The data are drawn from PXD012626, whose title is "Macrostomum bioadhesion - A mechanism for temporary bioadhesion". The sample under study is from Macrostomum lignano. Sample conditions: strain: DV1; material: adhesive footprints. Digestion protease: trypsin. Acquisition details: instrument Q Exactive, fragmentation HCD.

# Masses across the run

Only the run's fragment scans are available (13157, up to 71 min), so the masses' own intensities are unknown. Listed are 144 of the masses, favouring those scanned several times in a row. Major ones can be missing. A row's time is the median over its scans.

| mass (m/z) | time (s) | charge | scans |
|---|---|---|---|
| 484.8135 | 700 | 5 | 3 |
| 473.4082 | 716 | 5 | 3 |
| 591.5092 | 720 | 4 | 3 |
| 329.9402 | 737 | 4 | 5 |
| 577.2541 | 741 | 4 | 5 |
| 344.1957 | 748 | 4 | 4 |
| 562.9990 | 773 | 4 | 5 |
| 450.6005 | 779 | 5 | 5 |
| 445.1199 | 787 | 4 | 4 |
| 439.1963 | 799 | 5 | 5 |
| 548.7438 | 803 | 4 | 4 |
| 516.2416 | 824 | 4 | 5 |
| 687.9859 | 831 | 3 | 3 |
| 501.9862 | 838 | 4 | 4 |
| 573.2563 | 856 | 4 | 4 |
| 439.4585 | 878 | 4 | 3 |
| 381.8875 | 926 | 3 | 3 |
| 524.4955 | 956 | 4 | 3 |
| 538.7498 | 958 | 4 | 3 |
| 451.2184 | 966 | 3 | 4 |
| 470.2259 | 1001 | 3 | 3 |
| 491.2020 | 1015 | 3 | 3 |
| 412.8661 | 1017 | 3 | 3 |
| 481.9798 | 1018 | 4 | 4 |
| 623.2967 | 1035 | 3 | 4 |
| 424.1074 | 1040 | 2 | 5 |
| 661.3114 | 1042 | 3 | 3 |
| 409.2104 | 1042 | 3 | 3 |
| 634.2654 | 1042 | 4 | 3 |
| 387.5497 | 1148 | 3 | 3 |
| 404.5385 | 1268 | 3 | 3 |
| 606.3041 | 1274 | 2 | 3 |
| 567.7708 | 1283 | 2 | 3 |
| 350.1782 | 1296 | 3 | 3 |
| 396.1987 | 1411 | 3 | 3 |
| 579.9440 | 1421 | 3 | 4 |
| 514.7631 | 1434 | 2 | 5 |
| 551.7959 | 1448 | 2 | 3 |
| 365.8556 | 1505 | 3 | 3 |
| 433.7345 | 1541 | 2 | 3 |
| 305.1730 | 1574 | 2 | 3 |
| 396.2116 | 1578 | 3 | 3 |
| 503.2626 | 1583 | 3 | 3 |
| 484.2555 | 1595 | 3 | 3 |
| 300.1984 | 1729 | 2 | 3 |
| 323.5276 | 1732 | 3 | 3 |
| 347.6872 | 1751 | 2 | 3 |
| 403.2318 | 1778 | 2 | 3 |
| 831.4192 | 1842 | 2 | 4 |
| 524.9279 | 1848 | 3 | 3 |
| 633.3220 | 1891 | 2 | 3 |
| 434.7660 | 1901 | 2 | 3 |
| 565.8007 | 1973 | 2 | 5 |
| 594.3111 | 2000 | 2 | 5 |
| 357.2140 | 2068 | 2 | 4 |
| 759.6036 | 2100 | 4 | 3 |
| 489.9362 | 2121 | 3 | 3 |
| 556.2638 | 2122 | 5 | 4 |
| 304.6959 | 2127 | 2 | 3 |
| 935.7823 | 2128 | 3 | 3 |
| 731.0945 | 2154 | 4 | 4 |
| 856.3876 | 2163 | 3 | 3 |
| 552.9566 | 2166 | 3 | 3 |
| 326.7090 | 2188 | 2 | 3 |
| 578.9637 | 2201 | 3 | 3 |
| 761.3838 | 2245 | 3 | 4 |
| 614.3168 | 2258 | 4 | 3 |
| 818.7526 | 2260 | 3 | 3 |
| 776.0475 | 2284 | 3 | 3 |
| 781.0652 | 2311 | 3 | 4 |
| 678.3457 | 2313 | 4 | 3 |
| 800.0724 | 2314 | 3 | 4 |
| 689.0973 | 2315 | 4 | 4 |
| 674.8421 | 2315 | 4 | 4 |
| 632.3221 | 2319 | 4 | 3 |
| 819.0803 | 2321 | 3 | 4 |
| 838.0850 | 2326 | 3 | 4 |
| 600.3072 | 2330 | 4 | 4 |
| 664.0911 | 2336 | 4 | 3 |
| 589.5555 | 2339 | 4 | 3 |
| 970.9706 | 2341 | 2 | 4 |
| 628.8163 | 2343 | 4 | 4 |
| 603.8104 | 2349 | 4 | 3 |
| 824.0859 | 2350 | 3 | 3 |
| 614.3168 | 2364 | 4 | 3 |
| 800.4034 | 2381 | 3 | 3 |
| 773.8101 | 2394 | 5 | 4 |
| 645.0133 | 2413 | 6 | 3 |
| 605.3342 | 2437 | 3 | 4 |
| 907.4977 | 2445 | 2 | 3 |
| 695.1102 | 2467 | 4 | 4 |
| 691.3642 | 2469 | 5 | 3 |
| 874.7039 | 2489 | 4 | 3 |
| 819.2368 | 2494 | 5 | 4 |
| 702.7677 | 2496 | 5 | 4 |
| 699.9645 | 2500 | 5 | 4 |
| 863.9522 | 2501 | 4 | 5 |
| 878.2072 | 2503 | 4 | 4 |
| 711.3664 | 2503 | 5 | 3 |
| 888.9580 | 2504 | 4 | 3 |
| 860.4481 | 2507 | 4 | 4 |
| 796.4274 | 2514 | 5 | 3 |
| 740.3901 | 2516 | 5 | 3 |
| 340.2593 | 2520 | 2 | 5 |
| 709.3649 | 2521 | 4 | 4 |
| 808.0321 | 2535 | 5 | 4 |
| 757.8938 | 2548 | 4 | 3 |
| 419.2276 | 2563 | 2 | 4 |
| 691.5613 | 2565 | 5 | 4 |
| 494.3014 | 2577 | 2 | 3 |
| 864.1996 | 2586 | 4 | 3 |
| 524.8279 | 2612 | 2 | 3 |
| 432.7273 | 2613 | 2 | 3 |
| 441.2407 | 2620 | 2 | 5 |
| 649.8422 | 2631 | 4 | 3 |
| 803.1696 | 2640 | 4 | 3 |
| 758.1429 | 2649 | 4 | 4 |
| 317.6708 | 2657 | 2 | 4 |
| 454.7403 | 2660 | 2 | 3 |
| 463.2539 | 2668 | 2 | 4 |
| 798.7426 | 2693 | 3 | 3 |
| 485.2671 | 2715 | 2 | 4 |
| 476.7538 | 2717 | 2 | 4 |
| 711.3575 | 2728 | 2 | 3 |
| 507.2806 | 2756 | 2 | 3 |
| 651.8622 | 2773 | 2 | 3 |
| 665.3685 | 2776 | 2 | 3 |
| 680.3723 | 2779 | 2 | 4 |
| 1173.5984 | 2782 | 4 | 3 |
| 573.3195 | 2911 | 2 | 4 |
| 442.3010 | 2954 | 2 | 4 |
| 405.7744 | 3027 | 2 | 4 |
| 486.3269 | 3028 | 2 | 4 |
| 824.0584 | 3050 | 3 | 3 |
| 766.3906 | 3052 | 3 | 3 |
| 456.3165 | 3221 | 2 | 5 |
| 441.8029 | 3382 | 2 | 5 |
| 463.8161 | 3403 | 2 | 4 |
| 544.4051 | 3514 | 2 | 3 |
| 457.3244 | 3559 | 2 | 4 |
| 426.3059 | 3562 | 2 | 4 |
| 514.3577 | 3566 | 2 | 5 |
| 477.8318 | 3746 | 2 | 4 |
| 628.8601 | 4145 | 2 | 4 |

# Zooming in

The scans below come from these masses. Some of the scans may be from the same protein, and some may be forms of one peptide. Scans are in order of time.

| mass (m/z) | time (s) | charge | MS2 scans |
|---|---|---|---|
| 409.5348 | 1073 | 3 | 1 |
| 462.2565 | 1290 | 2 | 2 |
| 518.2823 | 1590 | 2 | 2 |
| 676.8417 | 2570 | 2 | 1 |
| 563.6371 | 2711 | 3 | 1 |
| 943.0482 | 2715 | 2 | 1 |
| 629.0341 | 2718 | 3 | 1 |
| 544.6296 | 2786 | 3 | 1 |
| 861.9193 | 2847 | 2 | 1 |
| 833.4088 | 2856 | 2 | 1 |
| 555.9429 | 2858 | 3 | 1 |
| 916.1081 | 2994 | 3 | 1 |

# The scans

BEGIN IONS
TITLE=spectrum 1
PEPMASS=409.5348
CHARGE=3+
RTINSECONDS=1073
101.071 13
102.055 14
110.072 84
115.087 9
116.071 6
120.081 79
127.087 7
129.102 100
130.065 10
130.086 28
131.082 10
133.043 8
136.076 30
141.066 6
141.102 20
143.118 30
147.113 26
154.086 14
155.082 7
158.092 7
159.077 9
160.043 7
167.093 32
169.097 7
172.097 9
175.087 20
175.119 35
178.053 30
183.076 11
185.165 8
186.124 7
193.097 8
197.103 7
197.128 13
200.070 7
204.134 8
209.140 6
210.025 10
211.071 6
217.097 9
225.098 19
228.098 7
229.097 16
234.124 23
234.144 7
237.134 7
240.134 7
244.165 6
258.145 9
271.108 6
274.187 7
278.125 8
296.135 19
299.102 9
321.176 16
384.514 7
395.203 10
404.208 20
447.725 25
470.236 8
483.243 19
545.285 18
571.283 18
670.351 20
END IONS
Top hit: NFASHVTH(cam)EK (medium, 75%)
Explained peaks:
| m/z | ion |
|---|---|
| 102.06 | imm(E) |
| 110.07 | imm(H) |
| 120.08 | imm(F) |
| 129.10 | y1-H2O |
| 130.09 | y1-NH3 |
| 147.11 | y1 |
| 234.12 | a2 |
| 258.15 | y2-H2O |
| 278.13 | internal-ASH-H2O |
| 296.14 | internal-ASH |
| 395.20 | y6-H2O++ |
| 404.21 | y6++ |
| 447.73 | y7++ |
| 470.24 | y3 |
| 483.24 | y8++ |
| 571.28 | y4 |
| 670.35 | y5 |

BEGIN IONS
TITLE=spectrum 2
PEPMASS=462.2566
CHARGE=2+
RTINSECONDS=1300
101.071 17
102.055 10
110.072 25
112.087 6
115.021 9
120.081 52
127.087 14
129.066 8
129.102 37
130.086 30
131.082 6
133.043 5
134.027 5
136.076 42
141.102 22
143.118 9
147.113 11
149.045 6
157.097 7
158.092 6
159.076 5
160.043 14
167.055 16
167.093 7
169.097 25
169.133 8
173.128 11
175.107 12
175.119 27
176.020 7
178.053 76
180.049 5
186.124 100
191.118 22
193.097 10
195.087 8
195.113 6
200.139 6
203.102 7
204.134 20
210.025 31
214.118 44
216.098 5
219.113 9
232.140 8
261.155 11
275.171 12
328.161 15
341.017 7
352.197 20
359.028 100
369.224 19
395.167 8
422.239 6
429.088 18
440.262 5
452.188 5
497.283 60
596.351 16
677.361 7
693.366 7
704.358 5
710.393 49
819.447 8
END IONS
Top hit: NVNVGAPPR (high, 99%)
Explained peaks:
| m/z | ion |
|---|---|
| 112.09 | imm(R-NH3) |
| 158.09 | y1-NH3 |
| 175.12 | y1 |
| 186.12 | a2 |
| 214.12 | b2 |
| 328.16 | b3 |
| 352.20 | y3-NH3 |
| 369.22 | y3 |
| 440.26 | y4 |
| 497.28 | y5 |
| 596.35 | y6 |
| 693.37 | y7-NH3 |
| 710.39 | y7 |

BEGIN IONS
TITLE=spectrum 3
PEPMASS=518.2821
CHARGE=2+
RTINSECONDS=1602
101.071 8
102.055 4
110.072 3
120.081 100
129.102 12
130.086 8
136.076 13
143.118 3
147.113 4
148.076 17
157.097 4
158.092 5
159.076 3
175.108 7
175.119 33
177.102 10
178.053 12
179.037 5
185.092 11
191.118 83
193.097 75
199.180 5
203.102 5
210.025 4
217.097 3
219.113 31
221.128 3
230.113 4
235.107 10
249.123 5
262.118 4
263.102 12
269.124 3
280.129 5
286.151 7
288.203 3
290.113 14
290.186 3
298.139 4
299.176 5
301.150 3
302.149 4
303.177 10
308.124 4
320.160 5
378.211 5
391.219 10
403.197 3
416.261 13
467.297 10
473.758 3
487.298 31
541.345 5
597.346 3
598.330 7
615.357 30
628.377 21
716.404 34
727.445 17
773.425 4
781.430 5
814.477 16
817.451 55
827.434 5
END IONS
Top hit: AFTTQALQR (high, 99%)
Explained peaks:
| m/z | ion |
|---|---|
| 101.07 | imm(Q) |
| 120.08 | imm(F) |
| 158.09 | y1-NH3 |
| 175.11 | internal-TT-CO |
| 175.12 | y1 |
| 185.09 | internal-TT-H2O |
| 191.12 | a2 |
| 203.10 | internal-TT |
| 219.11 | b2 |
| 221.13 | internal-FT-CO |
| 230.11 | internal-TQ |
| 249.12 | internal-FT |
| 286.15 | y2-NH3 |
| 301.15 | internal-TQA |
| 302.15 | b3-H2O |
| 303.18 | y2 |
| 320.16 | b3 |
| 403.20 | b4-H2O |
| 416.26 | y3 |
| 473.76 | y8-H2O++ |
| 487.30 | y4 |
| 598.33 | y5-NH3 |
| 615.36 | y5 |
| 716.40 | y6 |
| 817.45 | y7 |

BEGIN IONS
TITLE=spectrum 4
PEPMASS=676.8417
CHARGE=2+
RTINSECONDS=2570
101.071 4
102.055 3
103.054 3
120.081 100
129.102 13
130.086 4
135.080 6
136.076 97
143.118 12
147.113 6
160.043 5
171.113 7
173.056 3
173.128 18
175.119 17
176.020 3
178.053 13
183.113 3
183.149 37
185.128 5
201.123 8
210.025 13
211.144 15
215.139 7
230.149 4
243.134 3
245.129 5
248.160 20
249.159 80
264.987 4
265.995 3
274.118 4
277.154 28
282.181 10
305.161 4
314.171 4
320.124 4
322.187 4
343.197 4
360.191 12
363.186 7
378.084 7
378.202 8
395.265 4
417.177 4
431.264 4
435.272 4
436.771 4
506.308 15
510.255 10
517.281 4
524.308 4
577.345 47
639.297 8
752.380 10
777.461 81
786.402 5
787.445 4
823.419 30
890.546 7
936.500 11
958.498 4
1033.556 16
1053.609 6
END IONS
Top hit: GDFPIALEFDTK (high, 99%)
Explained peaks:
| m/z | ion |
|---|---|
| 102.06 | imm(E) |
| 120.08 | imm(F) |
| 129.10 | y1-H2O |
| 130.09 | y1-NH3 |
| 147.11 | y1 |
| 173.06 | b2 |
| 230.15 | y2-H2O |
| 248.16 | y2 |
| 282.18 | internal-PIA |
| 314.17 | internal-ALE |
| 320.12 | b3 |
| 363.19 | y3 |
| 395.27 | internal-PIAL |
| 417.18 | b4 |
| 510.26 | y4 |
| 517.28 | y9++ |
| 524.31 | internal-PIALE |
| 639.30 | y5 |
| 752.38 | y6 |
| 823.42 | y7 |
| 936.50 | y8 |
| 1033.56 | y9 |

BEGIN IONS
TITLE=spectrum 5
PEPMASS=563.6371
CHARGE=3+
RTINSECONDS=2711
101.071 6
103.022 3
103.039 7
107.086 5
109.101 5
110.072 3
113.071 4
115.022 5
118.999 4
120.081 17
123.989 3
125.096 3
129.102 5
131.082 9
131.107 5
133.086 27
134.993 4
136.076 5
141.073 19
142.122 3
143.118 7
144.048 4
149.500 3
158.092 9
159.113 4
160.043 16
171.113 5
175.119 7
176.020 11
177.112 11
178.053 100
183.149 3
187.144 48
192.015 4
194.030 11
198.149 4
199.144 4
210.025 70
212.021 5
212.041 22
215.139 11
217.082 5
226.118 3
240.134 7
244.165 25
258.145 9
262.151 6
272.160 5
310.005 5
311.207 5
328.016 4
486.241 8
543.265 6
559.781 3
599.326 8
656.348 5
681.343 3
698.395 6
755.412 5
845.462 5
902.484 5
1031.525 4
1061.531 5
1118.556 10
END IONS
Top hit: TILGSVSEFVISH(cam)SR (low, 55%); TILGSVSE(cam)FVISHSR (very low, 10%)
The peaks do not settle the modification site.
Explained peaks for the first candidate:
| m/z | ion |
|---|---|
| 110.07 | imm(H) |
| 120.08 | imm(F) |
| 158.09 | y1-NH3 |
| 175.12 | y1 |
| 187.14 | a2 |
| 215.14 | b2 |
| 240.13 | internal-LGS-H2O |
| 258.15 | internal-LGS |
| 262.15 | y2 |
| 543.27 | y4 |
| 559.78 | y9++ |
| 656.35 | y5 |
| 681.34 | y12++ |
| 755.41 | y6 |
| 902.48 | y7 |
| 1031.53 | y8 |
| 1118.56 | y9 |

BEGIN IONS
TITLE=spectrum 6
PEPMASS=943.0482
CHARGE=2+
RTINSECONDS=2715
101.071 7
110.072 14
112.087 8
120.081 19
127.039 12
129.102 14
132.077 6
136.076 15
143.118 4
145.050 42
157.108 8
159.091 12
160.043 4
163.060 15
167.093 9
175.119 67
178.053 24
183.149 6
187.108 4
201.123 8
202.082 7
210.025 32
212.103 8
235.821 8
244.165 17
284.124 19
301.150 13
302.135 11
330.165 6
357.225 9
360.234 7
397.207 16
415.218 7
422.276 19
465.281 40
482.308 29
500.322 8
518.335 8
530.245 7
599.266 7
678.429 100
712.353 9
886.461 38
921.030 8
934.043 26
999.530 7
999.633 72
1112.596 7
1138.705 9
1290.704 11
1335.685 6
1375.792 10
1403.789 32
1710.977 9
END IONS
Top hit: (ac)-ASTLDSIRPPPILPPLR (fairly high, 90%)
Explained peaks:
| m/z | ion |
|---|---|
| 112.09 | imm(R-NH3) |
| 157.11 | y1-H2O |
| 175.12 | y1 |
| 201.12 | internal-SI |
| 284.12 | b3-H2O |
| 302.14 | b3 |
| 330.17 | internal-TLD |
| 357.23 | internal-SIR |
| 397.21 | b4-H2O |
| 415.22 | b4 |
| 465.28 | y4-NH3 |
| 482.31 | y4 |
| 500.32 | y9++ |
| 518.34 | internal-PPPIL |
| 530.25 | b5 |
| 599.27 | b6-H2O |
| 678.43 | y12++ |
| 712.35 | b7-H2O |
| 886.46 | b8 |
| 934.04 | p-H2O++ |
| 999.63 | y9 |
| 1138.71 | y10-NH3 |
| 1290.70 | b12 |
| 1375.79 | a13 |
| 1403.79 | b13 |
| 1710.98 | b16 |

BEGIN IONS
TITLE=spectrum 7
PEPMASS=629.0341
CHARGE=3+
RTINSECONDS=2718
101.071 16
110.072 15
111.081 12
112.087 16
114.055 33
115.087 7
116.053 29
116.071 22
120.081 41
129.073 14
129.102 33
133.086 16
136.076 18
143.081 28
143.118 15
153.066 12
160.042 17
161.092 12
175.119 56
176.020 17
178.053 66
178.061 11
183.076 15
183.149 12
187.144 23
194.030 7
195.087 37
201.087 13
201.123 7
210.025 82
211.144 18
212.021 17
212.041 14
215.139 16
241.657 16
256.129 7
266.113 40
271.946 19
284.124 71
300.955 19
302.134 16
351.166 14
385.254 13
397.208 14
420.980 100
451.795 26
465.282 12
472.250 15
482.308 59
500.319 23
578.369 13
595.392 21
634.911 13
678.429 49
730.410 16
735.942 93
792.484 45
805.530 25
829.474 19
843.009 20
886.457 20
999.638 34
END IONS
Same neutral mass as scan 6, in a different charge state and at about the same time. Recurring here: that scan's b3, b8, y1, y4, y9, y9++ and y12++.
Top hit: (ac)-ASTLDSIRPPPILPPLR (high, 99%)
Explained peaks:
| m/z | ion |
|---|---|
| 112.09 | imm(R-NH3) |
| 114.06 | b1 |
| 175.12 | y1 |
| 183.08 | b2-H2O |
| 183.15 | internal-PI-CO |
| 187.14 | internal-TL-CO |
| 201.09 | b2 |
| 201.12 | internal-SI |
| 211.14 | internal-PI |
| 215.14 | internal-TL |
| 241.66 | y4++ |
| 284.12 | b3-H2O |
| 302.13 | b3 |
| 385.25 | y3 |
| 397.21 | b4-H2O |
| 451.80 | y8++ |
| 465.28 | y4-NH3 |
| 472.25 | internal-DSIR |
| 482.31 | y4 |
| 500.32 | y9++ |
| 578.37 | y10++ |
| 595.39 | y5 |
| 634.91 | y11++ |
| 678.43 | y12++ |
| 735.94 | y13++ |
| 792.48 | y14++ |
| 805.53 | y7 |
| 843.01 | y15++ |
| 886.46 | b8 |
| 999.64 | y9 |

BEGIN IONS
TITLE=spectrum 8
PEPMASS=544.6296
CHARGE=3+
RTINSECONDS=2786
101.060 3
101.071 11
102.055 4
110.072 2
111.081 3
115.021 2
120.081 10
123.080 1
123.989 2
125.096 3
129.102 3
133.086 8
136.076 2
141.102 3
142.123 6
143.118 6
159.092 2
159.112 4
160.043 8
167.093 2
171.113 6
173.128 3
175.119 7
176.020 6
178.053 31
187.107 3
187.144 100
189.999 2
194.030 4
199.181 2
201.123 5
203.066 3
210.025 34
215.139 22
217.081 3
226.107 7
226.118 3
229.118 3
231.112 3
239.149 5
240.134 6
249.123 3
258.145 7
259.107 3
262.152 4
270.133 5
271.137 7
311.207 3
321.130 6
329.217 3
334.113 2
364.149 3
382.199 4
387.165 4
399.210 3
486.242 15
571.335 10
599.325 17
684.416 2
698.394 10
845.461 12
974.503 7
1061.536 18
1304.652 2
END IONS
Top hit: TILGSVSEFVISHSR (high, 99%)
Explained peaks:
| m/z | ion |
|---|---|
| 102.06 | imm(E) |
| 110.07 | imm(H) |
| 120.08 | imm(F) |
| 143.12 | internal-LG-CO |
| 159.11 | internal-SV-CO |
| 171.11 | internal-LG |
| 173.13 | internal-IS-CO |
| 175.12 | y1 |
| 187.11 | internal-SV |
| 187.14 | a2 |
| 201.12 | internal-IS |
| 215.14 | b2 |
| 217.08 | internal-SE |
| 240.13 | internal-LGS-H2O |
| 258.15 | internal-LGS |
| 262.15 | y2 |
| 364.15 | internal-SEF |
| 399.21 | y3 |
| 486.24 | y4 |
| 599.33 | y5 |
| 698.39 | y6 |
| 845.46 | y7 |
| 974.50 | y8 |
| 1061.54 | y9 |
| 1304.65 | y12 |

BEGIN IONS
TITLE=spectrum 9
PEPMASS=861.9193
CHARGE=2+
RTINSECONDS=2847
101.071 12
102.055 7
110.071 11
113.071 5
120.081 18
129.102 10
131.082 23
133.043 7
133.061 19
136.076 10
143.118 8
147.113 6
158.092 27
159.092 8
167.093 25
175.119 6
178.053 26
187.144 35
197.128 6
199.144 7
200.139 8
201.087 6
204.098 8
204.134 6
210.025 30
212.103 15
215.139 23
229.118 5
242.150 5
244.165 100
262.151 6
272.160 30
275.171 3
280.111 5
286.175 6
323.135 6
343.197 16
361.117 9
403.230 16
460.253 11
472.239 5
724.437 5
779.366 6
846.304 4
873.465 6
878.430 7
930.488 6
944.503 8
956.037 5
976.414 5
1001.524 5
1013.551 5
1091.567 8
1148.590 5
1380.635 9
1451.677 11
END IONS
Top hit: (cam)-TIAEC(cam)FADELINAAK (low, 55%)
Explained peaks:
| m/z | ion |
|---|---|
| 102.06 | imm(E) |
| 120.08 | imm(F) |
| 129.10 | y1-H2O |
| 131.08 | a1 |
| 133.04 | imm(C(cam)) |
| 147.11 | y1 |
| 200.14 | y2-H2O |
| 244.17 | a2 |
| 272.16 | b2 |
| 343.20 | b3 |
| 361.12 | internal-AEC(cam) |
| 403.23 | y4 |
| 472.24 | b4 |
| 873.47 | y8 |
| 944.50 | y9 |
| 1091.57 | y10 |
| 1380.64 | y12 |
| 1451.68 | y13 |

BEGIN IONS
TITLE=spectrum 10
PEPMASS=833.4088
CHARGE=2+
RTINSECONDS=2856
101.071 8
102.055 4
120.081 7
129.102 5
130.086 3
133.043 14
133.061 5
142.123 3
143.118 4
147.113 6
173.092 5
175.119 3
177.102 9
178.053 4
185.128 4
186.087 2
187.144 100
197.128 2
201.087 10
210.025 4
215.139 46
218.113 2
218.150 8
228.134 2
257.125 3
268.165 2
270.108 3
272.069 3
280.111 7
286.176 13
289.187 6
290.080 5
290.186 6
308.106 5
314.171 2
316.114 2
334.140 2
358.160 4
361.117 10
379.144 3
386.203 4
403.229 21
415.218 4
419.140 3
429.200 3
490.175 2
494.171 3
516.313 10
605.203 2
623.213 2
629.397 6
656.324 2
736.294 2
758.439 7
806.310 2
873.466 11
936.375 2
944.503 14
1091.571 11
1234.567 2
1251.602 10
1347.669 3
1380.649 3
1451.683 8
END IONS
Top hit: TIAEC(cam)FADELINAAK (high, 99%)
Explained peaks:
| m/z | ion |
|---|---|
| 102.06 | imm(E) |
| 120.08 | imm(F) |
| 129.10 | y1-H2O |
| 130.09 | y1-NH3 |
| 133.04 | imm(C(cam)) |
| 147.11 | y1 |
| 173.09 | internal-AE-CO |
| 185.13 | internal-IA |
| 186.09 | internal-NA |
| 187.14 | a2 |
| 197.13 | b2-H2O |
| 201.09 | internal-AE |
| 215.14 | b2 |
| 218.15 | y2 |
| 228.13 | internal-IN |
| 257.13 | internal-NAA |
| 268.17 | b3-H2O |
| 272.07 | internal-EC(cam)-H2O |
| 280.11 | internal-C(cam)F-CO |
| 286.18 | b3 |
| 289.19 | y3 |
| 290.08 | internal-EC(cam) |
| 308.11 | internal-C(cam)F |
| 314.17 | internal-IAE |
| 316.11 | internal-ADE |
| 334.14 | internal-FAD |
| 358.16 | internal-DEL |
| 361.12 | internal-AEC(cam) |
| 379.14 | internal-C(cam)FA |
| 386.20 | y4-NH3 |
| 403.23 | y4 |
| 415.22 | b4 |
| 429.20 | internal-ADEL |
| 494.17 | internal-C(cam)FAD |
| 516.31 | y5 |
| 629.40 | y6 |
| 758.44 | y7 |
| 873.47 | y8 |
| 944.50 | y9 |
| 1091.57 | y10 |
| 1234.57 | y11-NH3 |
| 1251.60 | y11 |
| 1380.65 | y12 |
| 1451.68 | y13 |

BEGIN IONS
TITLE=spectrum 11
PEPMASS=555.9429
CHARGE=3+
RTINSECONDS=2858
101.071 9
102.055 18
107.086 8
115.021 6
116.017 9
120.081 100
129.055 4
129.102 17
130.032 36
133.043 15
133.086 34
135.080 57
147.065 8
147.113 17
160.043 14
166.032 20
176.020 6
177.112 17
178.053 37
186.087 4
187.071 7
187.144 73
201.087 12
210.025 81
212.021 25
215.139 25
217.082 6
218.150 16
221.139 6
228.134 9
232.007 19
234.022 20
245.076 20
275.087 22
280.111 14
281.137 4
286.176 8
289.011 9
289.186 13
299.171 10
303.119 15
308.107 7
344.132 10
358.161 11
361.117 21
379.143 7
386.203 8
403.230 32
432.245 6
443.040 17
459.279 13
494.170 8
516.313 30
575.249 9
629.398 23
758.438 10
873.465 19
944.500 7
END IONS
The same neutral mass as scan 10, in a different charge state and at about the same time. Shared peaks include that scan's y2, y3, y4, y5, y6, y7, y8 and y9.
Top hit: TIAEC(cam)FADELINAAK (high, 99%)
Explained peaks:
| m/z | ion |
|---|---|
| 102.06 | imm(E) |
| 120.08 | imm(F) |
| 129.10 | y1-H2O |
| 133.04 | imm(C(cam)) |
| 147.11 | y1 |
| 187.14 | a2 |
| 215.14 | b2 |
| 218.15 | y2 |
| 286.18 | b3 |
| 289.19 | y3 |
| 299.17 | internal-INA |
| 358.16 | internal-DEL |
| 361.12 | internal-AEC(cam) |
| 379.14 | internal-C(cam)FA |
| 386.20 | y4-NH3 |
| 403.23 | y4 |
| 494.17 | internal-C(cam)FAD |
| 516.31 | y5 |
| 575.25 | b5 |
| 629.40 | y6 |
| 758.44 | y7 |
| 873.47 | y8 |
| 944.50 | y9 |

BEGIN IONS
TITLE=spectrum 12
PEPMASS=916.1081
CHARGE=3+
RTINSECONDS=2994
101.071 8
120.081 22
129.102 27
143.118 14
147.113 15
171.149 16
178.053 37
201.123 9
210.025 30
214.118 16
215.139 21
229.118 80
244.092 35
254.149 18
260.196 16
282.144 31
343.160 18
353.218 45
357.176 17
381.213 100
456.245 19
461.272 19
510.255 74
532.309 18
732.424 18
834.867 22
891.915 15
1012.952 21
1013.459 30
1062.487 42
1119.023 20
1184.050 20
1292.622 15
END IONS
Top hit: (pyro)-QAVVEIVNEIC(cam)SESKDDDSIASNLK (high, 99%)
Explained peaks:
| m/z | ion |
|---|---|
| 101.07 | imm(Q) |
| 129.10 | y1-H2O |
| 147.11 | y1 |
| 201.12 | internal-SI |
| 214.12 | internal-VN |
| 229.12 | internal-VE |
| 244.09 | internal-NE |
| 254.15 | a3 |
| 260.20 | y2 |
| 282.14 | b3 |
| 343.16 | internal-VNE |
| 353.22 | a4 |
| 357.18 | internal-NEI |
| 381.21 | b4 |
| 456.25 | internal-EIVN |
| 461.27 | y4 |
| 510.26 | b5 |
| 532.31 | y5 |
| 732.42 | y7 |
| 834.87 | y15++ |
| 1012.95 | y18++ |
| 1013.46 | y18++ M+1 |
| 1062.49 | y19++ |
| 1119.02 | y20++ |
| 1292.62 | y12 |

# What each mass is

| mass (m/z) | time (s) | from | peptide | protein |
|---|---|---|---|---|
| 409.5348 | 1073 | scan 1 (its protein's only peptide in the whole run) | NFASHVTH(cam)EK (uncertain) | Dynein light chain (A0A1I8FXY0), if the peptide is right (rests on one peptide) |
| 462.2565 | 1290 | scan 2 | NVNVGAPPR | Parkin coregulated gene protein (A0A1I8HRC5) |
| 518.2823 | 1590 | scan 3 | AFTTQALQR | Parkin coregulated gene protein (A0A1I8HRC5) |
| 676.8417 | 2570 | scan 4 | GDFPIALEFDTK | Parkin coregulated gene protein (A0A1I8HRC5) |
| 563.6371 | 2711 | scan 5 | TILGSVSEFVISH(cam)SR (uncertain) | UspA domain-containing protein (A0A267EWV0), if the peptide is right |
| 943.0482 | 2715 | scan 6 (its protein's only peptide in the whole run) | (ac)-ASTLDSIRPPPILPPLR | Calmodulin (A0A1I8IWE3) (rests on one peptide) |
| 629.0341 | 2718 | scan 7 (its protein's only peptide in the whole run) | (ac)-ASTLDSIRPPPILPPLR | Calmodulin (A0A1I8IWE3) (rests on one peptide) |
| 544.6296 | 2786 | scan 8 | TILGSVSEFVISHSR | UspA domain-containing protein (A0A267EWV0) |
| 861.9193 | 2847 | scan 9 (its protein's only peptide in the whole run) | (cam)-TIAEC(cam)FADELINAAK (uncertain) | Ribosomal_S7 domain-containing protein (A0A1I8GDL2), if the peptide is right (rests on one peptide) |
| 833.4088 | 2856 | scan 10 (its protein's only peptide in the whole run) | TIAEC(cam)FADELINAAK | Ribosomal_S7 domain-containing protein (A0A1I8GDL2) (rests on one peptide) |
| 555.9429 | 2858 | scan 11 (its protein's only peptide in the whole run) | TIAEC(cam)FADELINAAK | Ribosomal_S7 domain-containing protein (A0A1I8GDL2) (rests on one peptide) |
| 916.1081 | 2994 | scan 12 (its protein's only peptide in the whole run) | (pyro)-QAVVEIVNEIC(cam)SESKDDDSIASNLK | Dynein light chain (A0A1I8FXY0) (rests on one peptide) |

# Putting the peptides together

- Scans 2, 3 and 4: 3 peptides of Parkin coregulated gene protein (A0A1I8HRC5). These scans cover residues 16-33 and 55-66 of its 233 residues.